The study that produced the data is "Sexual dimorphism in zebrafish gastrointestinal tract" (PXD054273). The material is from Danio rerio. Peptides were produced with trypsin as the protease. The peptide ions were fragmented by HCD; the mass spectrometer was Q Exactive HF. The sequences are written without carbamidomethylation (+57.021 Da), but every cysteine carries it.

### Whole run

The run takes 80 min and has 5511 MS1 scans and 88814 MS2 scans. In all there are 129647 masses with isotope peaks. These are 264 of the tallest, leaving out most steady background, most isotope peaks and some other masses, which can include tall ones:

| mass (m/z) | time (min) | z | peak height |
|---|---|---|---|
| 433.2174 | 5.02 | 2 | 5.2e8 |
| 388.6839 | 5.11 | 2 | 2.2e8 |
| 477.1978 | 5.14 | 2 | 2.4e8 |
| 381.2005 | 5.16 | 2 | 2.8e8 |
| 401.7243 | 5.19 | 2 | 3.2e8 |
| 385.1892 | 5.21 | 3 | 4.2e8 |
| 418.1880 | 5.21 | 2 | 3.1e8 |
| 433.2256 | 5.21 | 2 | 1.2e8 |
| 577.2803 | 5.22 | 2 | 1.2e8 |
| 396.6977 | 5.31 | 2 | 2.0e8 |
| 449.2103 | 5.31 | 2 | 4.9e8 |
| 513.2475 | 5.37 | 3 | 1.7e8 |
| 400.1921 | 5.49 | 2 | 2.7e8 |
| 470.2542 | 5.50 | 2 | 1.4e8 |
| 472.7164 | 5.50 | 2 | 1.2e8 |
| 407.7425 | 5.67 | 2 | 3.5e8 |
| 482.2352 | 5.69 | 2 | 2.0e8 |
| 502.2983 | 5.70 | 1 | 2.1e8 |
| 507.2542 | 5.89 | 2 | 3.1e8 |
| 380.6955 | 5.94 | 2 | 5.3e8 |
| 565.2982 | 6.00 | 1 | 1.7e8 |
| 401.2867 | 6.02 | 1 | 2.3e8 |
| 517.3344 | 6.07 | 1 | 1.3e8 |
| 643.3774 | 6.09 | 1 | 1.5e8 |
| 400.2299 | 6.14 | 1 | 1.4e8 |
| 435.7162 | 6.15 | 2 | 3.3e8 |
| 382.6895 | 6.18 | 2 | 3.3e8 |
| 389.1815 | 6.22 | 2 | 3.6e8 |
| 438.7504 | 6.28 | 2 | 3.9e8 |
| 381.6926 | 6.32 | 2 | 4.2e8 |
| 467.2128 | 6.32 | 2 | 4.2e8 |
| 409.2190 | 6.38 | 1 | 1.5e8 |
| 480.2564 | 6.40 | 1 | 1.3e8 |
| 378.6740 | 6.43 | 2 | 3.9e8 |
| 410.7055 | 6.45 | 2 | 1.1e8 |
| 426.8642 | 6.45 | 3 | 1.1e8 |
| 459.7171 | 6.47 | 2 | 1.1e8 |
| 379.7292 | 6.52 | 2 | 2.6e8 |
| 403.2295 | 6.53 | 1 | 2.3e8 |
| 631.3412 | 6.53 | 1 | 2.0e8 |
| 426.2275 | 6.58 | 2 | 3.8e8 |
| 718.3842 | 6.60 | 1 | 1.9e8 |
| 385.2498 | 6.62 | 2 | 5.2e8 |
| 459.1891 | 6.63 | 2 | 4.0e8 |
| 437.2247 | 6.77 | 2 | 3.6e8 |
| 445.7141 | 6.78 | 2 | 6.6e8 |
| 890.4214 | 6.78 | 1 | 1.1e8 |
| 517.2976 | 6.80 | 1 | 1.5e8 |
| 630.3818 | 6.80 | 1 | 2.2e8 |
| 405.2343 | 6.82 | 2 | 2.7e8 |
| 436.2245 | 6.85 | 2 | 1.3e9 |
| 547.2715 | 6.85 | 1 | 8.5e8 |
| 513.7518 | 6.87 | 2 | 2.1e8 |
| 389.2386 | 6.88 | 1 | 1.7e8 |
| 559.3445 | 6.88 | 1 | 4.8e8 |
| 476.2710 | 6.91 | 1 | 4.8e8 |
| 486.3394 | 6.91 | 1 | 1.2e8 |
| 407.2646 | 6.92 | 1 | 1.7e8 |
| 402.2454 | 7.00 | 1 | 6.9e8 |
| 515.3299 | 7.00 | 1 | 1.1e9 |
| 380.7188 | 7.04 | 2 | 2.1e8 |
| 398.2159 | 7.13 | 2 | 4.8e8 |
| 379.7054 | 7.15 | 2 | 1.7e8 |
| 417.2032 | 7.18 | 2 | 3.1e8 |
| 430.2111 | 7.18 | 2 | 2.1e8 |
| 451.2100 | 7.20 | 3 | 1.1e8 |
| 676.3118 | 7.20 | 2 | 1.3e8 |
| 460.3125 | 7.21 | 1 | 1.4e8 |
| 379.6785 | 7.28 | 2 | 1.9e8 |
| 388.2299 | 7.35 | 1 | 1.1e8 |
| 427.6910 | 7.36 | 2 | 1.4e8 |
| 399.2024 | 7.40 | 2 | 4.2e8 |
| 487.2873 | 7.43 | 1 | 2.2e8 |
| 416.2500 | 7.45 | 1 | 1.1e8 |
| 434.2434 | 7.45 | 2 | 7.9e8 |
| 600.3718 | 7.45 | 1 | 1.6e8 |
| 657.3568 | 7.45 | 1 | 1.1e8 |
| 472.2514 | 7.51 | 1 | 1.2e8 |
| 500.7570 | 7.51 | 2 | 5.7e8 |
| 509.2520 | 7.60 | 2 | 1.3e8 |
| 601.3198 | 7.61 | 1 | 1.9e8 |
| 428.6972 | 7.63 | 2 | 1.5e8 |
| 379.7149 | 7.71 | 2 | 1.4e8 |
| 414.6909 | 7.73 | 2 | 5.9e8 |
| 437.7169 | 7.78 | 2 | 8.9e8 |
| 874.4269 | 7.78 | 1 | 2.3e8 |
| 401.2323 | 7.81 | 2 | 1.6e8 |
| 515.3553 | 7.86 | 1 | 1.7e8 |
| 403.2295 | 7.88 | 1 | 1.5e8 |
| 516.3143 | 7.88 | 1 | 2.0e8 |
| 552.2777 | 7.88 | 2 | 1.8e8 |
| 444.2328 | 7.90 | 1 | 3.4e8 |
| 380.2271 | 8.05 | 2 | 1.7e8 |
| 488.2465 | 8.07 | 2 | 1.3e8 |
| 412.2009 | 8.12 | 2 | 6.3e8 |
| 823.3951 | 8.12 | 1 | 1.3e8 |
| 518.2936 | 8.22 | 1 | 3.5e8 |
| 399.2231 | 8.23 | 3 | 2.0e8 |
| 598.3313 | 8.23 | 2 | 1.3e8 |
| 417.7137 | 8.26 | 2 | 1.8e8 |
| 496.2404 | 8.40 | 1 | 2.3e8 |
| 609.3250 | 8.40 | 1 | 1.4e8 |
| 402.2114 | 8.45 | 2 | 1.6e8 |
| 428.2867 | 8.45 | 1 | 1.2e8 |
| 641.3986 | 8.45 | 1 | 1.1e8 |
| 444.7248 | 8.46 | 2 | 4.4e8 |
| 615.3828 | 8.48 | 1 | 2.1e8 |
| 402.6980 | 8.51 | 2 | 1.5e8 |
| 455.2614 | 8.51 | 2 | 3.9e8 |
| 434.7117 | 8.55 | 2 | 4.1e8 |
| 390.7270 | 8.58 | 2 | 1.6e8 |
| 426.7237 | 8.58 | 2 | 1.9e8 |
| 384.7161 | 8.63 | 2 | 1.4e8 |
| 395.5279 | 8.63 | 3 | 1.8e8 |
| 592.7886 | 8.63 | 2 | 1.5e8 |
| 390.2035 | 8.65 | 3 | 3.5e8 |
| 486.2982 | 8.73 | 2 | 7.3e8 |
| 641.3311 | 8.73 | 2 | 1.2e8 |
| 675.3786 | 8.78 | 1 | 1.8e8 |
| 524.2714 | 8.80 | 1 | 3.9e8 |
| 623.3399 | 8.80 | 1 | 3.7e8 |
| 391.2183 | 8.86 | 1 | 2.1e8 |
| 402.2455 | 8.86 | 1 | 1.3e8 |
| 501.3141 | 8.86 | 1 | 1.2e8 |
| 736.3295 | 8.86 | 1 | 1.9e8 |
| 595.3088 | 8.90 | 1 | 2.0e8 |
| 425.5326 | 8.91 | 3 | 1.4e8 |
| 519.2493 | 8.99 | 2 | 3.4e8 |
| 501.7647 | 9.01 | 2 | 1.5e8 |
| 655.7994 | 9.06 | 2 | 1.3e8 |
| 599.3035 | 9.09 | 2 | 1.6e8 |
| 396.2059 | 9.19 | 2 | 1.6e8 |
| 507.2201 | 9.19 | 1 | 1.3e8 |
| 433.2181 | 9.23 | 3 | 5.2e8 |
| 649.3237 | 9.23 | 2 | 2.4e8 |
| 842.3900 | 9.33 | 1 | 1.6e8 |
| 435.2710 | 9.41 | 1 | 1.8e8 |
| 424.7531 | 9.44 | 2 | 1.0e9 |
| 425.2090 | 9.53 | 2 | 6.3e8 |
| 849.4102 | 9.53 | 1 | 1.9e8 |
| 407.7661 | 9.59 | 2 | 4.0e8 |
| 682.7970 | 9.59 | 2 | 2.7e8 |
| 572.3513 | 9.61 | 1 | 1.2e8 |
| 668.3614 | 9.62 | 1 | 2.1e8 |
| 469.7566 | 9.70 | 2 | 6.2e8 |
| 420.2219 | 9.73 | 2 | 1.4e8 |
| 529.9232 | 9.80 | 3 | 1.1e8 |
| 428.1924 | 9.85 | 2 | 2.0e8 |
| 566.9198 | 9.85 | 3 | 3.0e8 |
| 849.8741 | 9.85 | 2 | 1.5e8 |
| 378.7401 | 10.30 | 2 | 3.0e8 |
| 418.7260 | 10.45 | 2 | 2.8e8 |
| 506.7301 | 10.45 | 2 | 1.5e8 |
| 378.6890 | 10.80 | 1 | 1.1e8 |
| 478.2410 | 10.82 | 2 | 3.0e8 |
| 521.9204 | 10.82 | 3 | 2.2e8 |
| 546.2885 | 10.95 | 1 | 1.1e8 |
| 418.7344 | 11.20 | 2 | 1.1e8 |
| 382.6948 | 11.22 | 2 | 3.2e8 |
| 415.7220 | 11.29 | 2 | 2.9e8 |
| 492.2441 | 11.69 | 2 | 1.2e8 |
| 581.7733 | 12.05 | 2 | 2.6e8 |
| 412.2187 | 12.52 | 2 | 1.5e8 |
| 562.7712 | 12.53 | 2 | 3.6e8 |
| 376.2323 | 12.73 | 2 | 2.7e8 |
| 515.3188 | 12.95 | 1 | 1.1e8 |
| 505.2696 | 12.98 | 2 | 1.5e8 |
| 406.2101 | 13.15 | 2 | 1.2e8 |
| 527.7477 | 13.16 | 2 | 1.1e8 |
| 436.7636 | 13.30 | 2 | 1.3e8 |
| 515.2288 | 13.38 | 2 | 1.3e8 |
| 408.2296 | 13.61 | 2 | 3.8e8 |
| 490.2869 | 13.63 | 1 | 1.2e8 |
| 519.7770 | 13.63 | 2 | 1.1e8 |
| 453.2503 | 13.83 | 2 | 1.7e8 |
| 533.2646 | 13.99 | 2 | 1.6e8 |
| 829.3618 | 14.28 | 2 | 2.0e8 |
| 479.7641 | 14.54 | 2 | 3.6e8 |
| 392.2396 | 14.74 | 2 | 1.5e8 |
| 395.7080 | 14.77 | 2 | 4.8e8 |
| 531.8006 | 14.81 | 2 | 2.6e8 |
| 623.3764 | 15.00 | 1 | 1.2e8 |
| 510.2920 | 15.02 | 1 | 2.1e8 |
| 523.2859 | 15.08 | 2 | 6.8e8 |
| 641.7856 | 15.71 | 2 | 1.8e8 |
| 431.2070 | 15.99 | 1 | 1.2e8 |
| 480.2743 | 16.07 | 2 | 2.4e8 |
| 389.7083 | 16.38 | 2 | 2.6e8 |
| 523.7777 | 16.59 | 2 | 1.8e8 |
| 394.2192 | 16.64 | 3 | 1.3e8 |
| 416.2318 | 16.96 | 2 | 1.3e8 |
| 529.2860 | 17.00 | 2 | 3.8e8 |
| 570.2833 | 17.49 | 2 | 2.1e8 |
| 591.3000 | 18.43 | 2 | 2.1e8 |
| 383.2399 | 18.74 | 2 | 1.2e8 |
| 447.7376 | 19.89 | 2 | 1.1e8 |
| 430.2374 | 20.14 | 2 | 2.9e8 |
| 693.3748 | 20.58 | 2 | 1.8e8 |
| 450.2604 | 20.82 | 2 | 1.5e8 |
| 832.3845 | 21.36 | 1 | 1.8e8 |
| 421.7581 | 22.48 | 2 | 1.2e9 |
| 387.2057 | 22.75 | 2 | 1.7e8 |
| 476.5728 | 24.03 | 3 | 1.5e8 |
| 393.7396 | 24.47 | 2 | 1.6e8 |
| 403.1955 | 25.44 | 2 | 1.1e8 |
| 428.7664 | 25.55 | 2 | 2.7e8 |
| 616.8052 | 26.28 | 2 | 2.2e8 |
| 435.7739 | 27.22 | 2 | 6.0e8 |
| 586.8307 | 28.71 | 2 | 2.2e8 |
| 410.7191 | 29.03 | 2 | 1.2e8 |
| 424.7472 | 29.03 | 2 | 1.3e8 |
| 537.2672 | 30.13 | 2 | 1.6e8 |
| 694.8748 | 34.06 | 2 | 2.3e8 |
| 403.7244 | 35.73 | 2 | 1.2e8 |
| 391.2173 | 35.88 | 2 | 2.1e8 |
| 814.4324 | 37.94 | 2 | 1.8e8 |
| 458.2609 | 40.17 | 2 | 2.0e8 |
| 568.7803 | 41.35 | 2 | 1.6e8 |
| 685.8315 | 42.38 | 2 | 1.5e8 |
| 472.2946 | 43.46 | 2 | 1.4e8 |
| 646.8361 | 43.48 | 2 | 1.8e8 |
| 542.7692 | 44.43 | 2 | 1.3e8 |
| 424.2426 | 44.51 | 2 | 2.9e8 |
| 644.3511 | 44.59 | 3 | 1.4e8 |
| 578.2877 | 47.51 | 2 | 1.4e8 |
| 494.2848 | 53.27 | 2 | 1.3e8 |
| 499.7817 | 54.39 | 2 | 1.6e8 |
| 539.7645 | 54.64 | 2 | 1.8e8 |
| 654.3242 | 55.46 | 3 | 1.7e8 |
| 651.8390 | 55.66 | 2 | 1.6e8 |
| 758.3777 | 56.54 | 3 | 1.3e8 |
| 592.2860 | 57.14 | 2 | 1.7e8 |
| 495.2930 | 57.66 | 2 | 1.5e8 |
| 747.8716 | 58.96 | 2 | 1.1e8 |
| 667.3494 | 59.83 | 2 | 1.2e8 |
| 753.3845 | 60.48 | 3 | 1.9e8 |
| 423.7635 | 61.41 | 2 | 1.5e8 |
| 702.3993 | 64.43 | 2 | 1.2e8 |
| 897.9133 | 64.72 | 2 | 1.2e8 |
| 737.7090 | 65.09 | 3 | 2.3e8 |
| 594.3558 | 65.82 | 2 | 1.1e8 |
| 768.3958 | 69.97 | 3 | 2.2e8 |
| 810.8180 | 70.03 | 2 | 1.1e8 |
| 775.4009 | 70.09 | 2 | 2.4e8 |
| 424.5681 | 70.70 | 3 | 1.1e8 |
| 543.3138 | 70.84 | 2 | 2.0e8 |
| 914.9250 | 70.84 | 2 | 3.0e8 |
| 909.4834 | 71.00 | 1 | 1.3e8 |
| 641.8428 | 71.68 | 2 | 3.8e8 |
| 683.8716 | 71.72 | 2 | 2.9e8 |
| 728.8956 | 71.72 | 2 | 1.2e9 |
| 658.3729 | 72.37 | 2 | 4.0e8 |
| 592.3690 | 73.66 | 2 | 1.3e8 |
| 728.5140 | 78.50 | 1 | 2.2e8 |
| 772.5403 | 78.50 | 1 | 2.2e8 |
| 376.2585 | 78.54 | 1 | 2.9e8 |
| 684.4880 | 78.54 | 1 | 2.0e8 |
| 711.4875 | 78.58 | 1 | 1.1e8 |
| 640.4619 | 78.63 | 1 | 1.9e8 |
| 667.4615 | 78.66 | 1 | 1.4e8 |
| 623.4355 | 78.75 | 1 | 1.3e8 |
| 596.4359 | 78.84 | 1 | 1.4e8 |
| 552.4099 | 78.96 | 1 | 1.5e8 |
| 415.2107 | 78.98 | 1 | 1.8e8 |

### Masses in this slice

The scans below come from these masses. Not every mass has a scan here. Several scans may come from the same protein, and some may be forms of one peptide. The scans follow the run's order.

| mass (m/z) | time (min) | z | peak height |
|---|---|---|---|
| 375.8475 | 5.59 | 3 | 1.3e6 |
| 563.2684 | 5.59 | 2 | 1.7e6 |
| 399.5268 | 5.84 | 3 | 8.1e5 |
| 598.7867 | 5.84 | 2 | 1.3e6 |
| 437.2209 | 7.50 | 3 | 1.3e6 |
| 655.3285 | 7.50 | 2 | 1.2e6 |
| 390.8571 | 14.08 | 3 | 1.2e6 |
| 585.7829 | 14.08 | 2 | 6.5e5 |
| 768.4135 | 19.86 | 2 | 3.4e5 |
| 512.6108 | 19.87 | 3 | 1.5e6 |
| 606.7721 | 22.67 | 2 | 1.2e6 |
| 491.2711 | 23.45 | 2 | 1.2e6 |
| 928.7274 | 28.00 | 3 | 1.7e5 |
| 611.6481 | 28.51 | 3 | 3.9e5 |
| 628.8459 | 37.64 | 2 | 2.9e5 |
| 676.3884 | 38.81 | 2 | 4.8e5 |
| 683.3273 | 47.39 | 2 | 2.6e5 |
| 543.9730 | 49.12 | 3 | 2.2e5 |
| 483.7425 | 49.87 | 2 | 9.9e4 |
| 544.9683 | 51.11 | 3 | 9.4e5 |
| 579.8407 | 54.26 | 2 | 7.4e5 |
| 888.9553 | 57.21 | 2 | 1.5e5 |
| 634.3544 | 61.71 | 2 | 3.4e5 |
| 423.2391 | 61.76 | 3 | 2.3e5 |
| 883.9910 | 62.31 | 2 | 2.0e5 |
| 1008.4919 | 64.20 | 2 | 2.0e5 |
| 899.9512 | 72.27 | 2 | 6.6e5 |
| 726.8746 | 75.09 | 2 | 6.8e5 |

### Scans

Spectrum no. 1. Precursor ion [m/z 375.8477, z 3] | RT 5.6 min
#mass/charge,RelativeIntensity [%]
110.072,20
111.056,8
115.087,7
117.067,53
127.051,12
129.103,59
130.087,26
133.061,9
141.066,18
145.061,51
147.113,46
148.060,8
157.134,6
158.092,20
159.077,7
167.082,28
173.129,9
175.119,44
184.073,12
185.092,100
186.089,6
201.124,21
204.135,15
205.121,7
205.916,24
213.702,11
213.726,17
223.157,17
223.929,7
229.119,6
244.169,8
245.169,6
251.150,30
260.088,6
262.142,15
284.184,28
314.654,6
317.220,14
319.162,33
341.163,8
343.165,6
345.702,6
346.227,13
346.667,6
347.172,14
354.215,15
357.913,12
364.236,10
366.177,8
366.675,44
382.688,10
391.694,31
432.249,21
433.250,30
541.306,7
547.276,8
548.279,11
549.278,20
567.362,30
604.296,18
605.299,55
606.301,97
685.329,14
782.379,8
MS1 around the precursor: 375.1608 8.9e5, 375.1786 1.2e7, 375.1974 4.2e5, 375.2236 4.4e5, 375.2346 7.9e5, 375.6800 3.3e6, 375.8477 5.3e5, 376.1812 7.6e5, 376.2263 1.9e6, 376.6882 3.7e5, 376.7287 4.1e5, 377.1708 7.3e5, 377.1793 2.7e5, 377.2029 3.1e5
Annotated peaks:
* 147.113 = y1
* 262.142 = y2
* 314.654 = y6++
* 685.329 = y7
* 343.165 = y7++
* 782.379 = y8
* 391.694 = y8++
* 186.089 = b2
* 129.103 = y1-H2O
* 130.087 = y1-NH3
* 382.688 = y8-H2O++
* 158.092 = a2
* 110.072 = imm H
Candidate: NAGTPGAGHTDK
Reliability: 90%
Source protein: Pyridoxal-dependent decarboxylase domain-containing protein 1 (pdxdc1, Q66HY8)

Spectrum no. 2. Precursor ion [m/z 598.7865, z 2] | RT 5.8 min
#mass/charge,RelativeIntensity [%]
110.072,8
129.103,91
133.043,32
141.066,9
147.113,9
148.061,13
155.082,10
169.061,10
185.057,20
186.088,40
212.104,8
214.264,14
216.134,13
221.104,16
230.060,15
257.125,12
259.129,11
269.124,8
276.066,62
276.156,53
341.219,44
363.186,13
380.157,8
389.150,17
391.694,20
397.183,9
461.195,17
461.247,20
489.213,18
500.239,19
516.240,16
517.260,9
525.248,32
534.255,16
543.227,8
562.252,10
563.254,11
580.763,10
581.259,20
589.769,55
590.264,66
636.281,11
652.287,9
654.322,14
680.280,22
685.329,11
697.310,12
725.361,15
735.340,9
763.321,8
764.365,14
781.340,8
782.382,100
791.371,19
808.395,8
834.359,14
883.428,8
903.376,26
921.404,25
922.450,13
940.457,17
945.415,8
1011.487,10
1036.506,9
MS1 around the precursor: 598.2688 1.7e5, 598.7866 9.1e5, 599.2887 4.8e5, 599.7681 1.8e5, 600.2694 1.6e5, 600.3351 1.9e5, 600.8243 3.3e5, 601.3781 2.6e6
Relative to scan 1, the neutral mass is about 71.04 Da heavier. The peaks in common include that scan's y1, y7, y8 and y8++. Shifted by that mass: that scan's b2 to 257.125 (b3 here).
Annotated peaks:
* 147.113 = y1
* 363.186 = y3
* 685.329 = y7
* 782.382 = y8
* 391.694 = y8++
* 883.428 = y9
* 940.457 = y10
* 1011.487 = y11
* 186.088 = b2
* 257.125 = b3
* 129.103 = y1-H2O
* 764.365 = y8-H2O
* 169.061 = b2-NH3
* 397.183 = b5-H2O
* 110.072 = imm H
Candidate: ANAGTPGAGHTDK
Reliability: 99%
Source protein: Pyridoxal-dependent decarboxylase domain-containing protein 1 (pdxdc1, Q66HY8)

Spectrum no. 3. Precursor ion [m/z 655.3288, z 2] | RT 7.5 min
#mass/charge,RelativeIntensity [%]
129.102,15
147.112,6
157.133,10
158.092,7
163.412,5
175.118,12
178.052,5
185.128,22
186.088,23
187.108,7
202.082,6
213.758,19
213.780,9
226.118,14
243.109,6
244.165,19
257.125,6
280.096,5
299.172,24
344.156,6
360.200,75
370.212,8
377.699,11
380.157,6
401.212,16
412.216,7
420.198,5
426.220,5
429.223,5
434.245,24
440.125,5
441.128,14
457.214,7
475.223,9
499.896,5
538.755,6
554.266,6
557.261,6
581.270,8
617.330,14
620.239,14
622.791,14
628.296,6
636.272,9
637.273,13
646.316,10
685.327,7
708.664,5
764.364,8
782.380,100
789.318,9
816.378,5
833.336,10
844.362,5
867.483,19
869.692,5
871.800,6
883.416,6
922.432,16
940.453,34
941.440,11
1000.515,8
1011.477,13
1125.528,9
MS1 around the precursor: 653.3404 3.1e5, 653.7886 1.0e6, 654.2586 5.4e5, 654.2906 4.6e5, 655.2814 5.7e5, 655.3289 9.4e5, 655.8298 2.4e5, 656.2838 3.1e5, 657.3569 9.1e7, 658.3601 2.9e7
Compared with scan 2, this peptide measures about 113.08 Da heavier. Recurring here: scan 2's y1, y7, y8, y9, y10 and y11. Shifted by that mass: scan 2's b2 to 299.172 (b3 here), b3 to 370.212 (b4 here).
Annotated peaks:
* 147.112 = y1
* 557.261 = y5
* 628.296 = y6
* 685.327 = y7
* 782.380 = y8
* 883.416 = y9
* 940.453 = y10
* 1011.477 = y11
* 1125.528 = y12
* 185.128 = b2
* 299.172 = b3
* 370.212 = b4
* 129.102 = y1-H2O
* 764.364 = y8-H2O
* 922.432 = y10-H2O
* 554.266 = y12-H2O++
* 157.133 = a2
* 646.316 = prec-H2O++
* 186.088 = internal GAG
* 226.118 = internal PGA
* 243.109 = internal NAG
* 257.125 = internal ANA
* 344.156 = internal NAGT
* 420.198 = internal PGAGH
Candidate: IANAGTPGAGHTDK
Reliability: 99%
Source protein: Pyridoxal-dependent decarboxylase domain-containing protein 1 (pdxdc1, Q66HY8)

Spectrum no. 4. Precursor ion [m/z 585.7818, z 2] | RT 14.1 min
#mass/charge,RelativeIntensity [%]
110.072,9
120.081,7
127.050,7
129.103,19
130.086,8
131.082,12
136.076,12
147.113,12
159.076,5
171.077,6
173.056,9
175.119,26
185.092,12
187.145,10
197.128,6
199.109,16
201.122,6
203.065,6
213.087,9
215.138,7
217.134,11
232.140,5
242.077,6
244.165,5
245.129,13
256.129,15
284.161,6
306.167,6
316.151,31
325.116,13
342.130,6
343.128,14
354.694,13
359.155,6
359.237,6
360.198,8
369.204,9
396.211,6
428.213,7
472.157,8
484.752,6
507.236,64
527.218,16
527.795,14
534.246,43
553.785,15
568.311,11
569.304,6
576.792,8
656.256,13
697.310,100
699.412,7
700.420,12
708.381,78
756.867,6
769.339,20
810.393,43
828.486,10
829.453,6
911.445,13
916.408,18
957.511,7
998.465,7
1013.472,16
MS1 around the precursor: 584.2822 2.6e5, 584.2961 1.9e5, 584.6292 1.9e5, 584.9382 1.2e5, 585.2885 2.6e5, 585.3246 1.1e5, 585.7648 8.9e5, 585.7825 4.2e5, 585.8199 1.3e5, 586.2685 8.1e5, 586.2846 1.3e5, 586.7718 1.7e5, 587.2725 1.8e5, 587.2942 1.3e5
Annotated peaks:
* 175.119 = y1
* 359.237 = y3
* 306.167 = y5++
* 708.381 = y6
* 354.694 = y6++
* 428.213 = y7++
* 484.752 = y8++
* 203.065 = b2
* 316.151 = b3
* 396.211 = y7-CH4SO++
* 553.785 = prec-CH4SO++
* 110.072 = imm H
Candidate: SDLM[Oxidation]PHDLAR
Reliability: 99%
Source protein: Trifunctional enzyme subunit beta, mitochondrial (hadhb, Q7ZTH6)

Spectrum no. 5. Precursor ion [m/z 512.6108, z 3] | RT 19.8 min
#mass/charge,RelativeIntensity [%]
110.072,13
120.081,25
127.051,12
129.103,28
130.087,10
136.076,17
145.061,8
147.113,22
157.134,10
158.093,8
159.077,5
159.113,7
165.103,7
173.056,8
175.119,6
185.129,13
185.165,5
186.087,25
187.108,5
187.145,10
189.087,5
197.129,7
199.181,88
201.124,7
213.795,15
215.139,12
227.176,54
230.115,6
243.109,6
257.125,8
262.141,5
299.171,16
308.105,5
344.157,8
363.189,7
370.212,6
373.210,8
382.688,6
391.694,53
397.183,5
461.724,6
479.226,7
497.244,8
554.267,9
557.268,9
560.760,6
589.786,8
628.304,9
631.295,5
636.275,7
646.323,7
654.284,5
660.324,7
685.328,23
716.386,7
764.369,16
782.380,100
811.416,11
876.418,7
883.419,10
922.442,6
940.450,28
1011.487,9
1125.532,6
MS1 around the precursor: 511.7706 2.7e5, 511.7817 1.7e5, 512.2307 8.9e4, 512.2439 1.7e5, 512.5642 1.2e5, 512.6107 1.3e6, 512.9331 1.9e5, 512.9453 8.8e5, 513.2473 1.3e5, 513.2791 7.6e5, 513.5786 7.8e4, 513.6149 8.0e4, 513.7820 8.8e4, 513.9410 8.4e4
Relative to scan 3, the neutral mass is about 226.17 Da heavier. Shared peaks include scan 3's y5, y6, y7, y8, y9, y10, y11 and y12.
Annotated peaks:
* 147.113 = y1
* 262.141 = y2
* 363.189 = y3
* 557.268 = y5
* 628.304 = y6
* 685.328 = y7
* 782.380 = y8
* 391.694 = y8++
* 883.419 = y9
* 940.450 = y10
* 1011.487 = y11
* 1125.532 = y12
* 227.176 = b2
* 129.103 = y1-H2O
* 130.087 = y1-NH3
* 764.369 = y8-H2O
* 382.688 = y8-H2O++
* 922.442 = y10-H2O
* 461.724 = y10-H2O++
* 497.244 = y11-H2O++
* 554.267 = y12-H2O++
* 589.786 = y13-H2O++
* 646.323 = y14-H2O++
* 199.181 = a2
* 157.134 = internal IA-CO
* 158.093 = internal AN-CO
* 159.077 = internal GT
* 185.129 = internal IA
* 186.087 = internal AN
* 230.115 = internal AGT
* 243.109 = internal NAG
* 257.125 = internal ANA
* 299.171 = internal IAN
* 344.157 = internal NAGT
* 370.212 = internal IANA
* 110.072 = imm H
Candidate: LLIANAGTPGAGHTDK
Reliability: 99%
Source protein: Pyridoxal-dependent decarboxylase domain-containing protein 1 (pdxdc1, Q66HY8)

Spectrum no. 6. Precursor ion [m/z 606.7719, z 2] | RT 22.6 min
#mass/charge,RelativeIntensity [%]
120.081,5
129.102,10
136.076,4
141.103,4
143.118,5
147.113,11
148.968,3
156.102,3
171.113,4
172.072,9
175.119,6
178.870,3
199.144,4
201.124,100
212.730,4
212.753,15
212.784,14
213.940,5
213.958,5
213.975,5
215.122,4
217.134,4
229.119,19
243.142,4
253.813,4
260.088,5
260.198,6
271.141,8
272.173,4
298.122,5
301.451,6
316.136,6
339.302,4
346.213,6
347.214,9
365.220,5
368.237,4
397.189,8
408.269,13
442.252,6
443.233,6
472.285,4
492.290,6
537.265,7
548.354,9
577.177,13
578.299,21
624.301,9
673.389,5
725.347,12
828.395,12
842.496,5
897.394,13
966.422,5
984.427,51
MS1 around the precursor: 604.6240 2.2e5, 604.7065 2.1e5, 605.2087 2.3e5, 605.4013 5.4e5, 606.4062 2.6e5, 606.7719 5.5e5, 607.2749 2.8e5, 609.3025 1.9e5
Annotated peaks:
* 147.113 = y1
* 365.220 = y3
* 537.265 = y5
* 624.301 = y6
* 725.347 = y7
* 897.394 = y9
* 984.427 = y10
* 229.119 = b2
* 129.102 = y1-H2O
* 966.422 = y10-H2O
* 201.124 = a2
* 260.088 = internal SGD
* 120.081 = imm F
Candidate: DISGDTSGDFAK
Reliability: 99%
Source protein: Annexin (anxa2b, A8E5G1)

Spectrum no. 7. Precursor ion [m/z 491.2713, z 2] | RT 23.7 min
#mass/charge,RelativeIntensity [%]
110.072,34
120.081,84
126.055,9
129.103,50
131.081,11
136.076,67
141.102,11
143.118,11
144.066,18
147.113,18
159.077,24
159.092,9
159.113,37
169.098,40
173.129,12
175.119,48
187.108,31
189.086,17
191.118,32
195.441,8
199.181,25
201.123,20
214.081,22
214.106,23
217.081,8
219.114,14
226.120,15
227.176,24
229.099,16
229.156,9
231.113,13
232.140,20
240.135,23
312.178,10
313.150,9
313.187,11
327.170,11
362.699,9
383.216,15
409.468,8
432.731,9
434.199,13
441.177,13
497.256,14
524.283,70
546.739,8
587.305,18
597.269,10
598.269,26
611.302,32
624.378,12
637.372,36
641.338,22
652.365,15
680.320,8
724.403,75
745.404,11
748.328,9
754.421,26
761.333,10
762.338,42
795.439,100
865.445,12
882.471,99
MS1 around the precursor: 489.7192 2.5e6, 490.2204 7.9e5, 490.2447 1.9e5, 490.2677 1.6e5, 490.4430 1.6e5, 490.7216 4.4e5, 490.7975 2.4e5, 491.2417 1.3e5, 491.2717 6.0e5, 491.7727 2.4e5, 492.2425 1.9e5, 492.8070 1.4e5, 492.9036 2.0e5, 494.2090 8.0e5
Annotated peaks:
* 175.119 = y1
* 524.283 = y4
* 637.372 = y5
* 724.403 = y6
* 362.699 = y6++
* 795.439 = y7
* 882.471 = y8
* 187.108 = b2
* 865.445 = y8-NH3
* 432.731 = y8-H2O++
* 169.098 = b2-H2O
* 240.135 = b3-H2O
* 327.170 = b4-H2O
* 159.113 = a2
* 131.081 = internal SA-CO
* 159.077 = internal SA
* 173.129 = internal SI-CO
* 201.123 = internal SI
* 136.076 = imm Y
Candidate: VSASISYVR
Reliability: 99%
Source protein: Aminopeptidase (enpep, B8JIB4)

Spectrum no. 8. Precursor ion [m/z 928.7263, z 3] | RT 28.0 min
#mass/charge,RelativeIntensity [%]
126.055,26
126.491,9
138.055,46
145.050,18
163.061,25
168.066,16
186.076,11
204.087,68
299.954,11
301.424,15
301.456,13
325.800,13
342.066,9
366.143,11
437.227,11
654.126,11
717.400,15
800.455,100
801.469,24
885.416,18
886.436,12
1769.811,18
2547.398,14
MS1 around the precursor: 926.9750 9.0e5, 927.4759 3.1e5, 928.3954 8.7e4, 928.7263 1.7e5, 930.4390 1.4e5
Annotated peaks: no assignments
Candidate: not identified

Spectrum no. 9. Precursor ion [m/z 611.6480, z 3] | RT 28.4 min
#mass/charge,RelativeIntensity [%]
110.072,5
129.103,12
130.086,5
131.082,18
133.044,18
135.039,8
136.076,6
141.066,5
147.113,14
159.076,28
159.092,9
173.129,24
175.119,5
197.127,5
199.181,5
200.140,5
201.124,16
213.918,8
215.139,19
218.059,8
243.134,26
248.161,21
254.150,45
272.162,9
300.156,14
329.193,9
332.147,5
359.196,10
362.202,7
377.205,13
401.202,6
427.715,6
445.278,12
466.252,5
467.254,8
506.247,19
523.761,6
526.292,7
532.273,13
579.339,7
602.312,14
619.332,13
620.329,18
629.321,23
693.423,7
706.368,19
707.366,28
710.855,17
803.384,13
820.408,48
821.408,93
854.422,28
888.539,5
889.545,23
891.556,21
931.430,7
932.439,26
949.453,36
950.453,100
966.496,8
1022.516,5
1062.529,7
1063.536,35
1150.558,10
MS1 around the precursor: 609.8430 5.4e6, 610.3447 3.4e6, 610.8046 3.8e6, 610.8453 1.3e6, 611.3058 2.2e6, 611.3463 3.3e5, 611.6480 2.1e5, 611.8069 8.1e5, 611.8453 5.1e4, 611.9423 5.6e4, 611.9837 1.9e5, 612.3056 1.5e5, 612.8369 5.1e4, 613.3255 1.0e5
Annotated peaks:
* 147.113 = y1
* 362.202 = y4
* 966.496 = y10
* 629.321 = y13++
* 710.855 = y14++
* 300.156 = b3
* 129.103 = y1-H2O
* 130.086 = y1-NH3
* 159.076 = a2
* 272.162 = a3
* 110.072 = imm H
* 136.076 = imm Y
Candidate: ADLIYPGHGPVVHDAGSK
Reliability: 90%
Source protein: Endoribonuclease LACTB2 (lactb2, Q6NYF0)

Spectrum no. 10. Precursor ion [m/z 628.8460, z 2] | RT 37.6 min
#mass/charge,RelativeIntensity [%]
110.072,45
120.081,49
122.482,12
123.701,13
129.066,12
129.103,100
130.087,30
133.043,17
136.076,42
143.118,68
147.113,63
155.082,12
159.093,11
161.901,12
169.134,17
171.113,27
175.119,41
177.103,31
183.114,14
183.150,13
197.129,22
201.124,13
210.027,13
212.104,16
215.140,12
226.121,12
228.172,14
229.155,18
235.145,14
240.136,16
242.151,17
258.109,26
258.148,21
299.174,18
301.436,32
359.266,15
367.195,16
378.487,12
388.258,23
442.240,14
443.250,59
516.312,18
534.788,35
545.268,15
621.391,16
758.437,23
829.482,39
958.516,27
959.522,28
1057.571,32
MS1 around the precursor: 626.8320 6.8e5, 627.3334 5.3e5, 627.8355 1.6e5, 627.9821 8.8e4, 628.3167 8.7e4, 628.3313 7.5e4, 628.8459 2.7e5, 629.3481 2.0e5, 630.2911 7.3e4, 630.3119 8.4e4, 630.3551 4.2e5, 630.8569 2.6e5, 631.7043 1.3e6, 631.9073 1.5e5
Annotated peaks:
* 147.113 = y1
* 388.258 = y3
* 516.312 = y4
* 758.437 = y6
* 829.482 = y7
* 958.516 = y8
* 171.113 = b2
* 299.174 = b3
* 129.103 = y1-H2O
* 130.087 = y1-NH3
* 258.148 = y2-NH3
* 534.788 = y9-H2O++
* 143.118 = a2
* 959.522 = y8 isotope
Candidate: GIQEAELQLQK
Reliability: 99%
Source protein: Pyridoxal-dependent decarboxylase domain-containing protein 1 (pdxdc1, Q66HY8)

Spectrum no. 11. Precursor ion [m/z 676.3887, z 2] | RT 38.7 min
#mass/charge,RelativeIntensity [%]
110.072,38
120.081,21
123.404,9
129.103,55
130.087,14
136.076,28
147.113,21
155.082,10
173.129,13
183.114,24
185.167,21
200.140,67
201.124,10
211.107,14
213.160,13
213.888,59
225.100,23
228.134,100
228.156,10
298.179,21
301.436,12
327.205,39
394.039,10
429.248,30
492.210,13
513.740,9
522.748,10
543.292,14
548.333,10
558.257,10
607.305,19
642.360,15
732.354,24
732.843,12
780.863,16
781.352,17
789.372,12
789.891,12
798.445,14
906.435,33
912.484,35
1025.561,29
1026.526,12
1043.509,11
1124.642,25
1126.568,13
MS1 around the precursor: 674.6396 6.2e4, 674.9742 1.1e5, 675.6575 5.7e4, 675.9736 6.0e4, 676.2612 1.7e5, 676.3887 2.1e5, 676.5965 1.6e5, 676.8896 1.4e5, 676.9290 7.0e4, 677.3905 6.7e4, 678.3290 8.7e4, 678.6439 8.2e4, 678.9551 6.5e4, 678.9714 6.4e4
Annotated peaks:
* 147.113 = y1
* 429.248 = y4
* 543.292 = y5
* 642.360 = y6
* 798.445 = y8
* 912.484 = y9
* 1025.561 = y10
* 1124.642 = y11
* 228.134 = b2
* 327.205 = b3
* 129.103 = y1-H2O
* 130.087 = y1-NH3
* 201.124 = y2-NH3
* 211.107 = b2-NH3
* 200.140 = a2
* 185.167 = internal IV-CO
* 213.160 = internal IV
Candidate: NIVINGVVNPNAK
Reliability: 99%
Source protein: Galectin (lgals9l1, Q6PBV2)

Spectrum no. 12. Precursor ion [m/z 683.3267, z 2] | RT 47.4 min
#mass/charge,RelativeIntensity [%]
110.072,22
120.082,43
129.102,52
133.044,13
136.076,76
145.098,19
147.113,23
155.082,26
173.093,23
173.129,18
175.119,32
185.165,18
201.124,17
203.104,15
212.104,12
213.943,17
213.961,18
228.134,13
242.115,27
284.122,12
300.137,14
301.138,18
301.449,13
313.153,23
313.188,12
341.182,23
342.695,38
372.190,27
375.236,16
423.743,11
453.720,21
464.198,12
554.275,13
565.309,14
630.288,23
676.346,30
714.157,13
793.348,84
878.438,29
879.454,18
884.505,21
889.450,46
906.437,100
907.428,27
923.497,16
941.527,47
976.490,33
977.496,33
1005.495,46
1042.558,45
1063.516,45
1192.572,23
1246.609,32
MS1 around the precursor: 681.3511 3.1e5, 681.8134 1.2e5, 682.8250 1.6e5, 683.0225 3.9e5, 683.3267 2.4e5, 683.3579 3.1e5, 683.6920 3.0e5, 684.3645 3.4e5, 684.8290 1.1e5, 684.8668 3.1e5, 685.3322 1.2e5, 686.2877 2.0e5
Annotated peaks:
* 175.119 = y1
* 375.236 = y3
* 676.346 = y5
* 889.450 = y8
* 976.490 = y9
* 1063.516 = y10
* 1192.572 = y11
* 173.093 = b2
* 155.082 = b2-H2O
* 284.122 = b3-H2O
* 145.098 = a2
* 977.496 = y9 isotope
Candidate: ATESSGGVWDSLR at M+1
Reliability: 99%
Source protein: Fatty acid hydroxylase domain-containing 2 (faxdc2, Q803P4)

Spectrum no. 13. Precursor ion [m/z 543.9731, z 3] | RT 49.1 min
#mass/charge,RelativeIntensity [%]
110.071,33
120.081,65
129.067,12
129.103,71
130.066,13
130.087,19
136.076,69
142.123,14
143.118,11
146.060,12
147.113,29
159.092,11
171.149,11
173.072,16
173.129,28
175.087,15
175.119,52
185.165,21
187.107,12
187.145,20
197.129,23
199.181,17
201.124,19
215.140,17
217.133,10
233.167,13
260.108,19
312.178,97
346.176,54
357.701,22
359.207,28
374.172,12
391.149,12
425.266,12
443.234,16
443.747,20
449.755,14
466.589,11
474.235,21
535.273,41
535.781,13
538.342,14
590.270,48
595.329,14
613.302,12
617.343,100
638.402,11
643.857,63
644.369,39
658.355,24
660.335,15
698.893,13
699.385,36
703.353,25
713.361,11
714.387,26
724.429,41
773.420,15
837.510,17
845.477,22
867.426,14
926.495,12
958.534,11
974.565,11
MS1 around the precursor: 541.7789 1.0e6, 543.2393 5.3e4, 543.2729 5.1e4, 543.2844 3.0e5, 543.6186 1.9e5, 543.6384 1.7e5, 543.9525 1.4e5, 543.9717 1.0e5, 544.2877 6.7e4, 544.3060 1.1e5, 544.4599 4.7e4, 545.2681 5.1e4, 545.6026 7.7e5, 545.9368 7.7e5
Annotated peaks:
* 175.119 = y1
* 425.266 = y3
* 538.342 = y4
* 724.429 = y5
* 837.510 = y6
* 974.565 = y7
* 595.329 = y9++
* 643.857 = y10++
* 215.140 = b2
* 698.893 = y11-H2O++
* 699.385 = y11-NH3++
* 197.129 = b2-H2O
* 187.145 = a2
* 110.071 = imm H
* 159.092 = imm W
Candidate: LTQPSQHLWLHIR at M+1
Reliability: 98%
Source protein: Aminopeptidase (enpep, B8JIB4)

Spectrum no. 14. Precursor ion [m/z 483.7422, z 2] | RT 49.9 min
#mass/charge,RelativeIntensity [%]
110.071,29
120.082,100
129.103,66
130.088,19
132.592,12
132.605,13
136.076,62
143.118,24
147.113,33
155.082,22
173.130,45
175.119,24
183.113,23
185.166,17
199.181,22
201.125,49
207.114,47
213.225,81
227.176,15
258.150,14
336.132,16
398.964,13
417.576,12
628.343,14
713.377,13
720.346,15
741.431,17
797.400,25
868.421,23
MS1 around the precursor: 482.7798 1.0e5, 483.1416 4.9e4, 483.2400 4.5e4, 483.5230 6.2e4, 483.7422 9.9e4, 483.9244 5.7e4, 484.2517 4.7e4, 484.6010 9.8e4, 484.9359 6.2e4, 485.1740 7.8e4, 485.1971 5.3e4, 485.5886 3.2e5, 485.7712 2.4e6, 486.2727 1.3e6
Annotated peaks: no assignments
Candidate: no reliable match

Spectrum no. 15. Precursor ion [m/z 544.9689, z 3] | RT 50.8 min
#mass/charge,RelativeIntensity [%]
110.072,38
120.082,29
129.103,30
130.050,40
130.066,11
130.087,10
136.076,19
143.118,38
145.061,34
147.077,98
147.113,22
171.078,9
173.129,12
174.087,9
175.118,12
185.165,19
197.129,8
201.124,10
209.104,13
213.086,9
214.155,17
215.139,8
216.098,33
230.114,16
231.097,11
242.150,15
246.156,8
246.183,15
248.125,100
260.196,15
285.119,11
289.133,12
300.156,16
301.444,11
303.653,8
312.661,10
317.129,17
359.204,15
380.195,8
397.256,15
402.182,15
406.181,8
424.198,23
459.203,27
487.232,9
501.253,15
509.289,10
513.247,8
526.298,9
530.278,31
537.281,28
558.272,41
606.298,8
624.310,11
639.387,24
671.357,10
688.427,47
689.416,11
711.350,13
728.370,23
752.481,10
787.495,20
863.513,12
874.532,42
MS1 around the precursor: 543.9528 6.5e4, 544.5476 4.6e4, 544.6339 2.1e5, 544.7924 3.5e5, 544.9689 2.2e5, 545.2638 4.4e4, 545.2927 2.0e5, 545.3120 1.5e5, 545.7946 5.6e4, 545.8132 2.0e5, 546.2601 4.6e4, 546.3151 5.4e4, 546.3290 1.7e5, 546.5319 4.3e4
Annotated peaks:
* 147.113 = y1
* 260.196 = y2
* 397.256 = y3
* 526.298 = y4
* 639.387 = y5
* 752.481 = y6
* 209.104 = b2
* 424.198 = b4
* 537.281 = b5
* 624.310 = b6
* 312.661 = b6++
* 129.103 = y1-H2O
* 130.087 = y1-NH3
* 863.513 = y7-NH3
* 406.181 = b4-H2O
* 606.298 = b6-H2O
* 303.653 = b6-H2O++
* 380.195 = internal LEH
* 110.072 = imm H
Candidate: HASQLSQQLLEHLK at M+1
Reliability: 99%
Source protein: Pyridoxal-dependent decarboxylase domain-containing protein 1 (pdxdc1, Q66HY8)

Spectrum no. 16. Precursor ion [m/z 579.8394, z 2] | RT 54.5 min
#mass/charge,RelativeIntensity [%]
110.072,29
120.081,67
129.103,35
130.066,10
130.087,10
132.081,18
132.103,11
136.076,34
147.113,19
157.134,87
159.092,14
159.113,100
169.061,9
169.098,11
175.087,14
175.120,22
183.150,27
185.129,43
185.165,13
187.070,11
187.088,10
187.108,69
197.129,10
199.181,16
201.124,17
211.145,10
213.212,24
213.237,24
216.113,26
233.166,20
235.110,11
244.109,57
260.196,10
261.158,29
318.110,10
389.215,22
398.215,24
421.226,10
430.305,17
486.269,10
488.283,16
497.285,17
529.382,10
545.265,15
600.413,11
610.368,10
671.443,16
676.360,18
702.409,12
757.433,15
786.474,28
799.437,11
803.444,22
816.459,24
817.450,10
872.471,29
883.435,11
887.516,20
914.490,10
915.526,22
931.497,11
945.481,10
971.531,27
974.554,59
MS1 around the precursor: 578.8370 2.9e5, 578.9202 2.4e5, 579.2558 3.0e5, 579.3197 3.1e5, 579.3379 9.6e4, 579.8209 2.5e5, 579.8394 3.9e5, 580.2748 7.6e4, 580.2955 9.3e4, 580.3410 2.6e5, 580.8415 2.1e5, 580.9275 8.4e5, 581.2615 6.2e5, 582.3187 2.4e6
Annotated peaks:
* 147.113 = y1
* 260.196 = y2
* 430.305 = y4
* 600.413 = y6
* 671.443 = y7
* 786.474 = y8
* 887.516 = y9
* 974.554 = y10
* 185.129 = b2
* 129.103 = y1-H2O
* 130.087 = y1-NH3
* 157.134 = a2
Candidate: ALSTDAAVGLLK
Reliability: 99%
Source protein: Transportin-3 (tnpo3, Q7ZW13)

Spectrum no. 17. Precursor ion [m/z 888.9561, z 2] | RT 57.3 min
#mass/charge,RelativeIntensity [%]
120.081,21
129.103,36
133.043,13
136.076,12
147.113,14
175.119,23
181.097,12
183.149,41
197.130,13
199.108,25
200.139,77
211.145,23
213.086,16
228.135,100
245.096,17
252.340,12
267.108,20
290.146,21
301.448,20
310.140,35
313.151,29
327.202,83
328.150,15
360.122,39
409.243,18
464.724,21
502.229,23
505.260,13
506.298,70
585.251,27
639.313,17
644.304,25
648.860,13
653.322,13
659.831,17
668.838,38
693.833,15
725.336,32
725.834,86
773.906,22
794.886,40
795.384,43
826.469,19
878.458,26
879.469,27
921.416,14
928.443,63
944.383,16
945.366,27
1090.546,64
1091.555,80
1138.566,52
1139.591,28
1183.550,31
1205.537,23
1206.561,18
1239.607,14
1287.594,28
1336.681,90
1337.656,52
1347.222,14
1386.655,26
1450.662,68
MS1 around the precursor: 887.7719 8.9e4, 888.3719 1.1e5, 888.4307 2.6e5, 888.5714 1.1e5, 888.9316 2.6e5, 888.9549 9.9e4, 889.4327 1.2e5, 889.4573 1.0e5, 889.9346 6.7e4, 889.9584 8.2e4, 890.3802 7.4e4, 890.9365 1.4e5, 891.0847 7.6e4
Annotated peaks:
* 175.119 = y1
* 290.146 = y2
* 502.229 = y4
* 928.443 = y8
* 464.724 = y8++
* 1138.566 = y10
* 1239.607 = y11
* 1336.681 = y12
* 668.838 = y12++
* 773.906 = y14++
* 328.150 = b3
* 659.831 = y12-H2O++
* 213.086 = b2-H2O
* 310.140 = b3-H2O
* 409.243 = internal TPLP
* 506.298 = internal PLPTP
Candidate: ETPLPTPLPTEVPDDR
Reliability: 99%
Source protein: Aminopeptidase (enpep, B8JIB4)

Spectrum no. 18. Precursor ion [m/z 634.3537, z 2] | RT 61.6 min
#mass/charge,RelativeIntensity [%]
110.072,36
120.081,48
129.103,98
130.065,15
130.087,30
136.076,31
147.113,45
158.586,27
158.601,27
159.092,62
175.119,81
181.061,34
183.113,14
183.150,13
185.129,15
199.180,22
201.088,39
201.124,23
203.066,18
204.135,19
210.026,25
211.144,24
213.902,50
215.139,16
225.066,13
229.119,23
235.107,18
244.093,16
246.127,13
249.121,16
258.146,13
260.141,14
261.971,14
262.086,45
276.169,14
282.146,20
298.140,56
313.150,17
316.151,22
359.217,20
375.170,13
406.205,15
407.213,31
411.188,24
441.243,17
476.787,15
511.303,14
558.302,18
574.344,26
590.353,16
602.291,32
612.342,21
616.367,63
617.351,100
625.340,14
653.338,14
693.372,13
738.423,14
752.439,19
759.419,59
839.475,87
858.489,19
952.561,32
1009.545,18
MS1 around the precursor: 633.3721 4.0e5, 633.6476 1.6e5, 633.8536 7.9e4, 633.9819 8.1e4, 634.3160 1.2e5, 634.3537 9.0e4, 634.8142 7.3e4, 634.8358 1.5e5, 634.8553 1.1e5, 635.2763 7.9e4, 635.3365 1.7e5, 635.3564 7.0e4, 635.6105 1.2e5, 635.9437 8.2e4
Annotated peaks:
* 147.113 = y1
* 752.439 = y6
* 839.475 = y7
* 952.561 = y8
* 476.787 = y8++
* 203.066 = b2
* 316.151 = b3
* 653.338 = b6
* 129.103 = y1-H2O
* 130.087 = y1-NH3
* 298.140 = b3-H2O
* 625.340 = prec-H2O++
* 110.072 = imm H
Candidate: DSLLSHIQNLK
Reliability: 99%
Source protein: Transportin-3 (tnpo3, Q7ZW13)

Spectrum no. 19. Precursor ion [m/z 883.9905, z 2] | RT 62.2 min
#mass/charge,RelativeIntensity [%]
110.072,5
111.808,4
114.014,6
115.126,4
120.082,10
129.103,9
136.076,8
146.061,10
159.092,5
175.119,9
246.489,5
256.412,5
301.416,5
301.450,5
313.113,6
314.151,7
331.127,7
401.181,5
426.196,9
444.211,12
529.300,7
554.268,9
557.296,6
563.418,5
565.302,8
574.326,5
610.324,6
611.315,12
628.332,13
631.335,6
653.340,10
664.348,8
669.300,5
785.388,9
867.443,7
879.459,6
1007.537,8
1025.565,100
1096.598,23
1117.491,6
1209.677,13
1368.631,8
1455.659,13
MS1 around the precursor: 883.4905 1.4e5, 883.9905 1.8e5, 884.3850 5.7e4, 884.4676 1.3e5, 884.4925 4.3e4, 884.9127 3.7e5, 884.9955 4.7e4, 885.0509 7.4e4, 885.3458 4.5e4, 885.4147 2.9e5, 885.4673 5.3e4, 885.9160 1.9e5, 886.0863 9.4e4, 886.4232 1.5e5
Annotated peaks:
* 574.326 = y6
* 631.335 = y7
* 1025.565 = y11
* 1096.598 = y12
* 1209.677 = y13
* 444.211 = b4
* 557.296 = b5
* 129.103 = y1-H2O
* 1007.537 = y11-H2O
* 426.196 = b4-H2O
* 653.340 = b6-NH3
* 529.300 = a5
* 313.113 = internal NDT-H2O
* 331.127 = internal NDT
Candidate: INDTLLAPPTVGGGLAEK at M+1
Reliability: 90%
Source protein: Ral GTPase-activating protein subunit beta (ralgapb, A0A8M9Q110)

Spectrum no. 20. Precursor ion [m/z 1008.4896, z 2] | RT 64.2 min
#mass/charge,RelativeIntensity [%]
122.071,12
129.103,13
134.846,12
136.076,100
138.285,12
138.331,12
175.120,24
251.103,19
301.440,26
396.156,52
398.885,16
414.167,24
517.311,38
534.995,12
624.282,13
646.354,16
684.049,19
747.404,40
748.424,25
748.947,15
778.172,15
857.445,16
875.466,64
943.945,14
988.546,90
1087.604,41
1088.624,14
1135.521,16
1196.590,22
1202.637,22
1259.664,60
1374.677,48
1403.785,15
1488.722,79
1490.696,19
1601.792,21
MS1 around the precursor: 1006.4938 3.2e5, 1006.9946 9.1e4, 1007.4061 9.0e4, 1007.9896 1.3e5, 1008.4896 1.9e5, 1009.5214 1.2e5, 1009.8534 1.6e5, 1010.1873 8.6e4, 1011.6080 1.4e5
Annotated peaks:
* 175.120 = y1
* 517.311 = y5
* 646.354 = y6
* 747.404 = y7
* 875.466 = y8
* 988.546 = y9
* 1087.604 = y10
* 1202.637 = y11
* 1259.664 = y12
* 1374.677 = y13
* 1488.722 = y14
* 1601.792 = y15
* 251.103 = b2
* 414.167 = b3
* 857.445 = y8-H2O
* 396.156 = b3-H2O
* 136.076 = imm Y
Candidate: YSYLNDGDVIQTEGATLR at M+1
Reliability: 99%
Source protein: Endoribonuclease LACTB2 (lactb2, Q6NYF0)

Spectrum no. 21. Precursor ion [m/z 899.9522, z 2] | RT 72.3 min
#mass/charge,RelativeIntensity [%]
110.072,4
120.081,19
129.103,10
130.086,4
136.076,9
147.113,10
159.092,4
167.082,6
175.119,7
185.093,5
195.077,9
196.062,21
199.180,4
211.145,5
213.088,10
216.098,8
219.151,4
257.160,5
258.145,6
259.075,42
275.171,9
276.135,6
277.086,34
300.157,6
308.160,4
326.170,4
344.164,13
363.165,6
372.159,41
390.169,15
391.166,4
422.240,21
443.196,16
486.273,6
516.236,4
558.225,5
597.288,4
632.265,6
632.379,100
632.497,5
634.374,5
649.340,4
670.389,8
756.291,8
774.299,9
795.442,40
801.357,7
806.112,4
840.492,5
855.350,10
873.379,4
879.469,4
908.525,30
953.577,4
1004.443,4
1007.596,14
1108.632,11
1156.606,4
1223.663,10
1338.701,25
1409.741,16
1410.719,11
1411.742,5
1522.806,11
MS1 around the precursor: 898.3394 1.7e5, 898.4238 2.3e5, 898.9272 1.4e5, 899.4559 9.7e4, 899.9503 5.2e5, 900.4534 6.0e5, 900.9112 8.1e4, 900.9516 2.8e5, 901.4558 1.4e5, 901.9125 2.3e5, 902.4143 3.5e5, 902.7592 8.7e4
Annotated peaks:
* 147.113 = y1
* 275.171 = y2
* 422.240 = y3
* 632.379 = y5
* 795.442 = y6
* 908.525 = y7
* 1007.596 = y8
* 1108.632 = y9
* 1223.663 = y10
* 1338.701 = y11
* 1409.741 = y12
* 1522.806 = y13
* 277.086 = b2
* 390.169 = b3
* 129.103 = y1-H2O
* 130.086 = y1-NH3
* 257.160 = y2-H2O
* 258.145 = y2-NH3
* 213.088 = b2-CH4SO
* 259.075 = b2-H2O
* 326.170 = b3-CH4SO
* 372.159 = b3-H2O
* 443.196 = b4-H2O
* 558.225 = b5-H2O
* 774.299 = b7-H2O
* 873.379 = b8-H2O
* 211.145 = internal PL
* 276.135 = internal FQ
* 300.157 = internal LAD
* 486.273 = internal PLFQ
* 120.081 = imm F
* 136.076 = imm Y
Candidate: EM[Oxidation]LADDTVLYPLFQK
Reliability: 99%
Source protein: Aminopeptidase (enpep, B8JIB4)

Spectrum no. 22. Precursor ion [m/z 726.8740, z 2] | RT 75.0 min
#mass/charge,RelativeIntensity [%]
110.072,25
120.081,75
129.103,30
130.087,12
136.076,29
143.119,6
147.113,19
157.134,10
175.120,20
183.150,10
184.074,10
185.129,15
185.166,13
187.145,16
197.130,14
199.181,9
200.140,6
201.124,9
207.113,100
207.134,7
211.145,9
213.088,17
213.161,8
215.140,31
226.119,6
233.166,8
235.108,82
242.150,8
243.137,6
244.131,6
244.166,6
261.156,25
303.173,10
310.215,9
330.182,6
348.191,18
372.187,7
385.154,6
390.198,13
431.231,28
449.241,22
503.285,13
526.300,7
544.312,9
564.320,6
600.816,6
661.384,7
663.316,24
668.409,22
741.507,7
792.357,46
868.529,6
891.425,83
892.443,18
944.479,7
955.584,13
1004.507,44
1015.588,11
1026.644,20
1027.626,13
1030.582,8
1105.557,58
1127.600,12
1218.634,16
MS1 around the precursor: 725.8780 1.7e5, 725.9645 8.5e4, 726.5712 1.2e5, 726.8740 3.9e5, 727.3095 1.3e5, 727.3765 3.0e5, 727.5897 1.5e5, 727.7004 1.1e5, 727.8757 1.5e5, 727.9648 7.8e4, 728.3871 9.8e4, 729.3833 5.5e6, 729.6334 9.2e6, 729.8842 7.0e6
Annotated peaks:
* 147.113 = y1
* 261.156 = y2
* 390.198 = y3
* 503.285 = y4
* 663.316 = y5
* 792.357 = y6
* 891.425 = y7
* 1004.507 = y8
* 1105.557 = y9
* 1218.634 = y10
* 235.108 = b2
* 348.191 = b3
* 449.241 = b4
* 661.384 = b6
* 129.103 = y1-H2O
* 130.087 = y1-NH3
* 244.131 = y2-NH3
* 372.187 = y3-H2O
* 600.816 = y10-H2O++
* 330.182 = b3-H2O
* 431.231 = b4-H2O
* 544.312 = b5-H2O
* 207.113 = a2
* 185.166 = internal LV-CO
* 187.145 = internal LT-CO
* 197.130 = internal LT-H2O
* 213.161 = internal LV
* 215.140 = internal LT
* 120.081 = imm F
Candidate: SFLTLVECLENK
Reliability: 99%
Source protein: Annexin (anxa2b, A8E5G1)

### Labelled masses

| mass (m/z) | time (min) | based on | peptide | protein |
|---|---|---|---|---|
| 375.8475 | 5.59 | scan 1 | NAGTPGAGHTDK | pdxdc1 |
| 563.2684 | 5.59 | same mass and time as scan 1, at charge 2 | NAGTPGAGHTDK | pdxdc1 |
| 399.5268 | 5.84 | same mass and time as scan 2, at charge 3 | ANAGTPGAGHTDK | pdxdc1 |
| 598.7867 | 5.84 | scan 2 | ANAGTPGAGHTDK | pdxdc1 |
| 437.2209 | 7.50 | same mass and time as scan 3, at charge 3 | IANAGTPGAGHTDK | pdxdc1 |
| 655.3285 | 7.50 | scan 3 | IANAGTPGAGHTDK | pdxdc1 |
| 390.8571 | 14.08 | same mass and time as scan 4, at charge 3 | SDLM[Oxidation]PHDLAR | hadhb |
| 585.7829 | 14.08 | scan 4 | SDLM[Oxidation]PHDLAR | hadhb |
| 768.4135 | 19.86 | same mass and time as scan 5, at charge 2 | LLIANAGTPGAGHTDK | pdxdc1 |
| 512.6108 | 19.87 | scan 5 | LLIANAGTPGAGHTDK | pdxdc1 |
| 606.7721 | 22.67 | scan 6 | DISGDTSGDFAK | anxa2b |
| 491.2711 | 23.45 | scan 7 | VSASISYVR | enpep |
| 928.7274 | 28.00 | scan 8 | no label | - |
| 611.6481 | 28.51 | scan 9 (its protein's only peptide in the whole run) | ADLIYPGHGPVVHDAGSK | lactb2 (rests on one peptide) |
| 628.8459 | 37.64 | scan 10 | GIQEAELQLQK | pdxdc1 |
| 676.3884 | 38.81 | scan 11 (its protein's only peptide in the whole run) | NIVINGVVNPNAK | lgals9l1 (rests on one peptide) |
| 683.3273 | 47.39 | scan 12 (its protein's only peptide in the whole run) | ATESSGGVWDSLR at M+1 | faxdc2 (rests on one peptide) |
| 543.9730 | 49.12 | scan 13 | LTQPSQHLWLHIR at M+1 | enpep |
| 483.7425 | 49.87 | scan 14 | no label | - |
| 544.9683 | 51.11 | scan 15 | HASQLSQQLLEHLK at M+1 | pdxdc1 |
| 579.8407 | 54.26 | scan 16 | ALSTDAAVGLLK | tnpo3 |
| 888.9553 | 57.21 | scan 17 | ETPLPTPLPTEVPDDR | enpep |
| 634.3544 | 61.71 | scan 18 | DSLLSHIQNLK | tnpo3 |
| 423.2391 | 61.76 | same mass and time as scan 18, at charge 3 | DSLLSHIQNLK | tnpo3 |
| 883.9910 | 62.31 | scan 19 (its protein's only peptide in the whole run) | INDTLLAPPTVGGGLAEK at M+1 | ralgapb (rests on one peptide) |
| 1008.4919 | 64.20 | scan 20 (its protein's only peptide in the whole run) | YSYLNDGDVIQTEGATLR at M+1 | lactb2 (rests on one peptide) |
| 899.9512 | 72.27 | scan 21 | EM[Oxidation]LADDTVLYPLFQK | enpep |
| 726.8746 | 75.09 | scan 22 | SFLTLVECLENK | anxa2b |

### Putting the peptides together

- Scans 1, 2, 3, 5, 10 and 15: 6 peptides of Pyridoxal-dependent decarboxylase domain-containing protein 1 (pdxdc1, Q66HY8). These scans cover residues 221-236, 343-356 and 593-603 of its 751 residues.
- Scans 6 and 22: 2 peptides of Annexin (anxa2b, A8E5G1). These scans cover residues 157-168 and 254-265 of its 338 residues.
- Scans 7, 13, 17 and 21: 4 peptides of Aminopeptidase (enpep, B8JIB4). These scans cover residues 49-64, 113-125 and 689-712 of its 951 residues.
- Scans 9 and 20: 2 peptides of Endoribonuclease LACTB2 (lactb2, Q6NYF0). These scans cover residues 121-138 and 192-209 of its 289 residues.
- Scans 16 and 18: 2 peptides of Transportin-3 (tnpo3, Q7ZW13). These scans cover residues 88-98 and 552-563 of its 923 residues.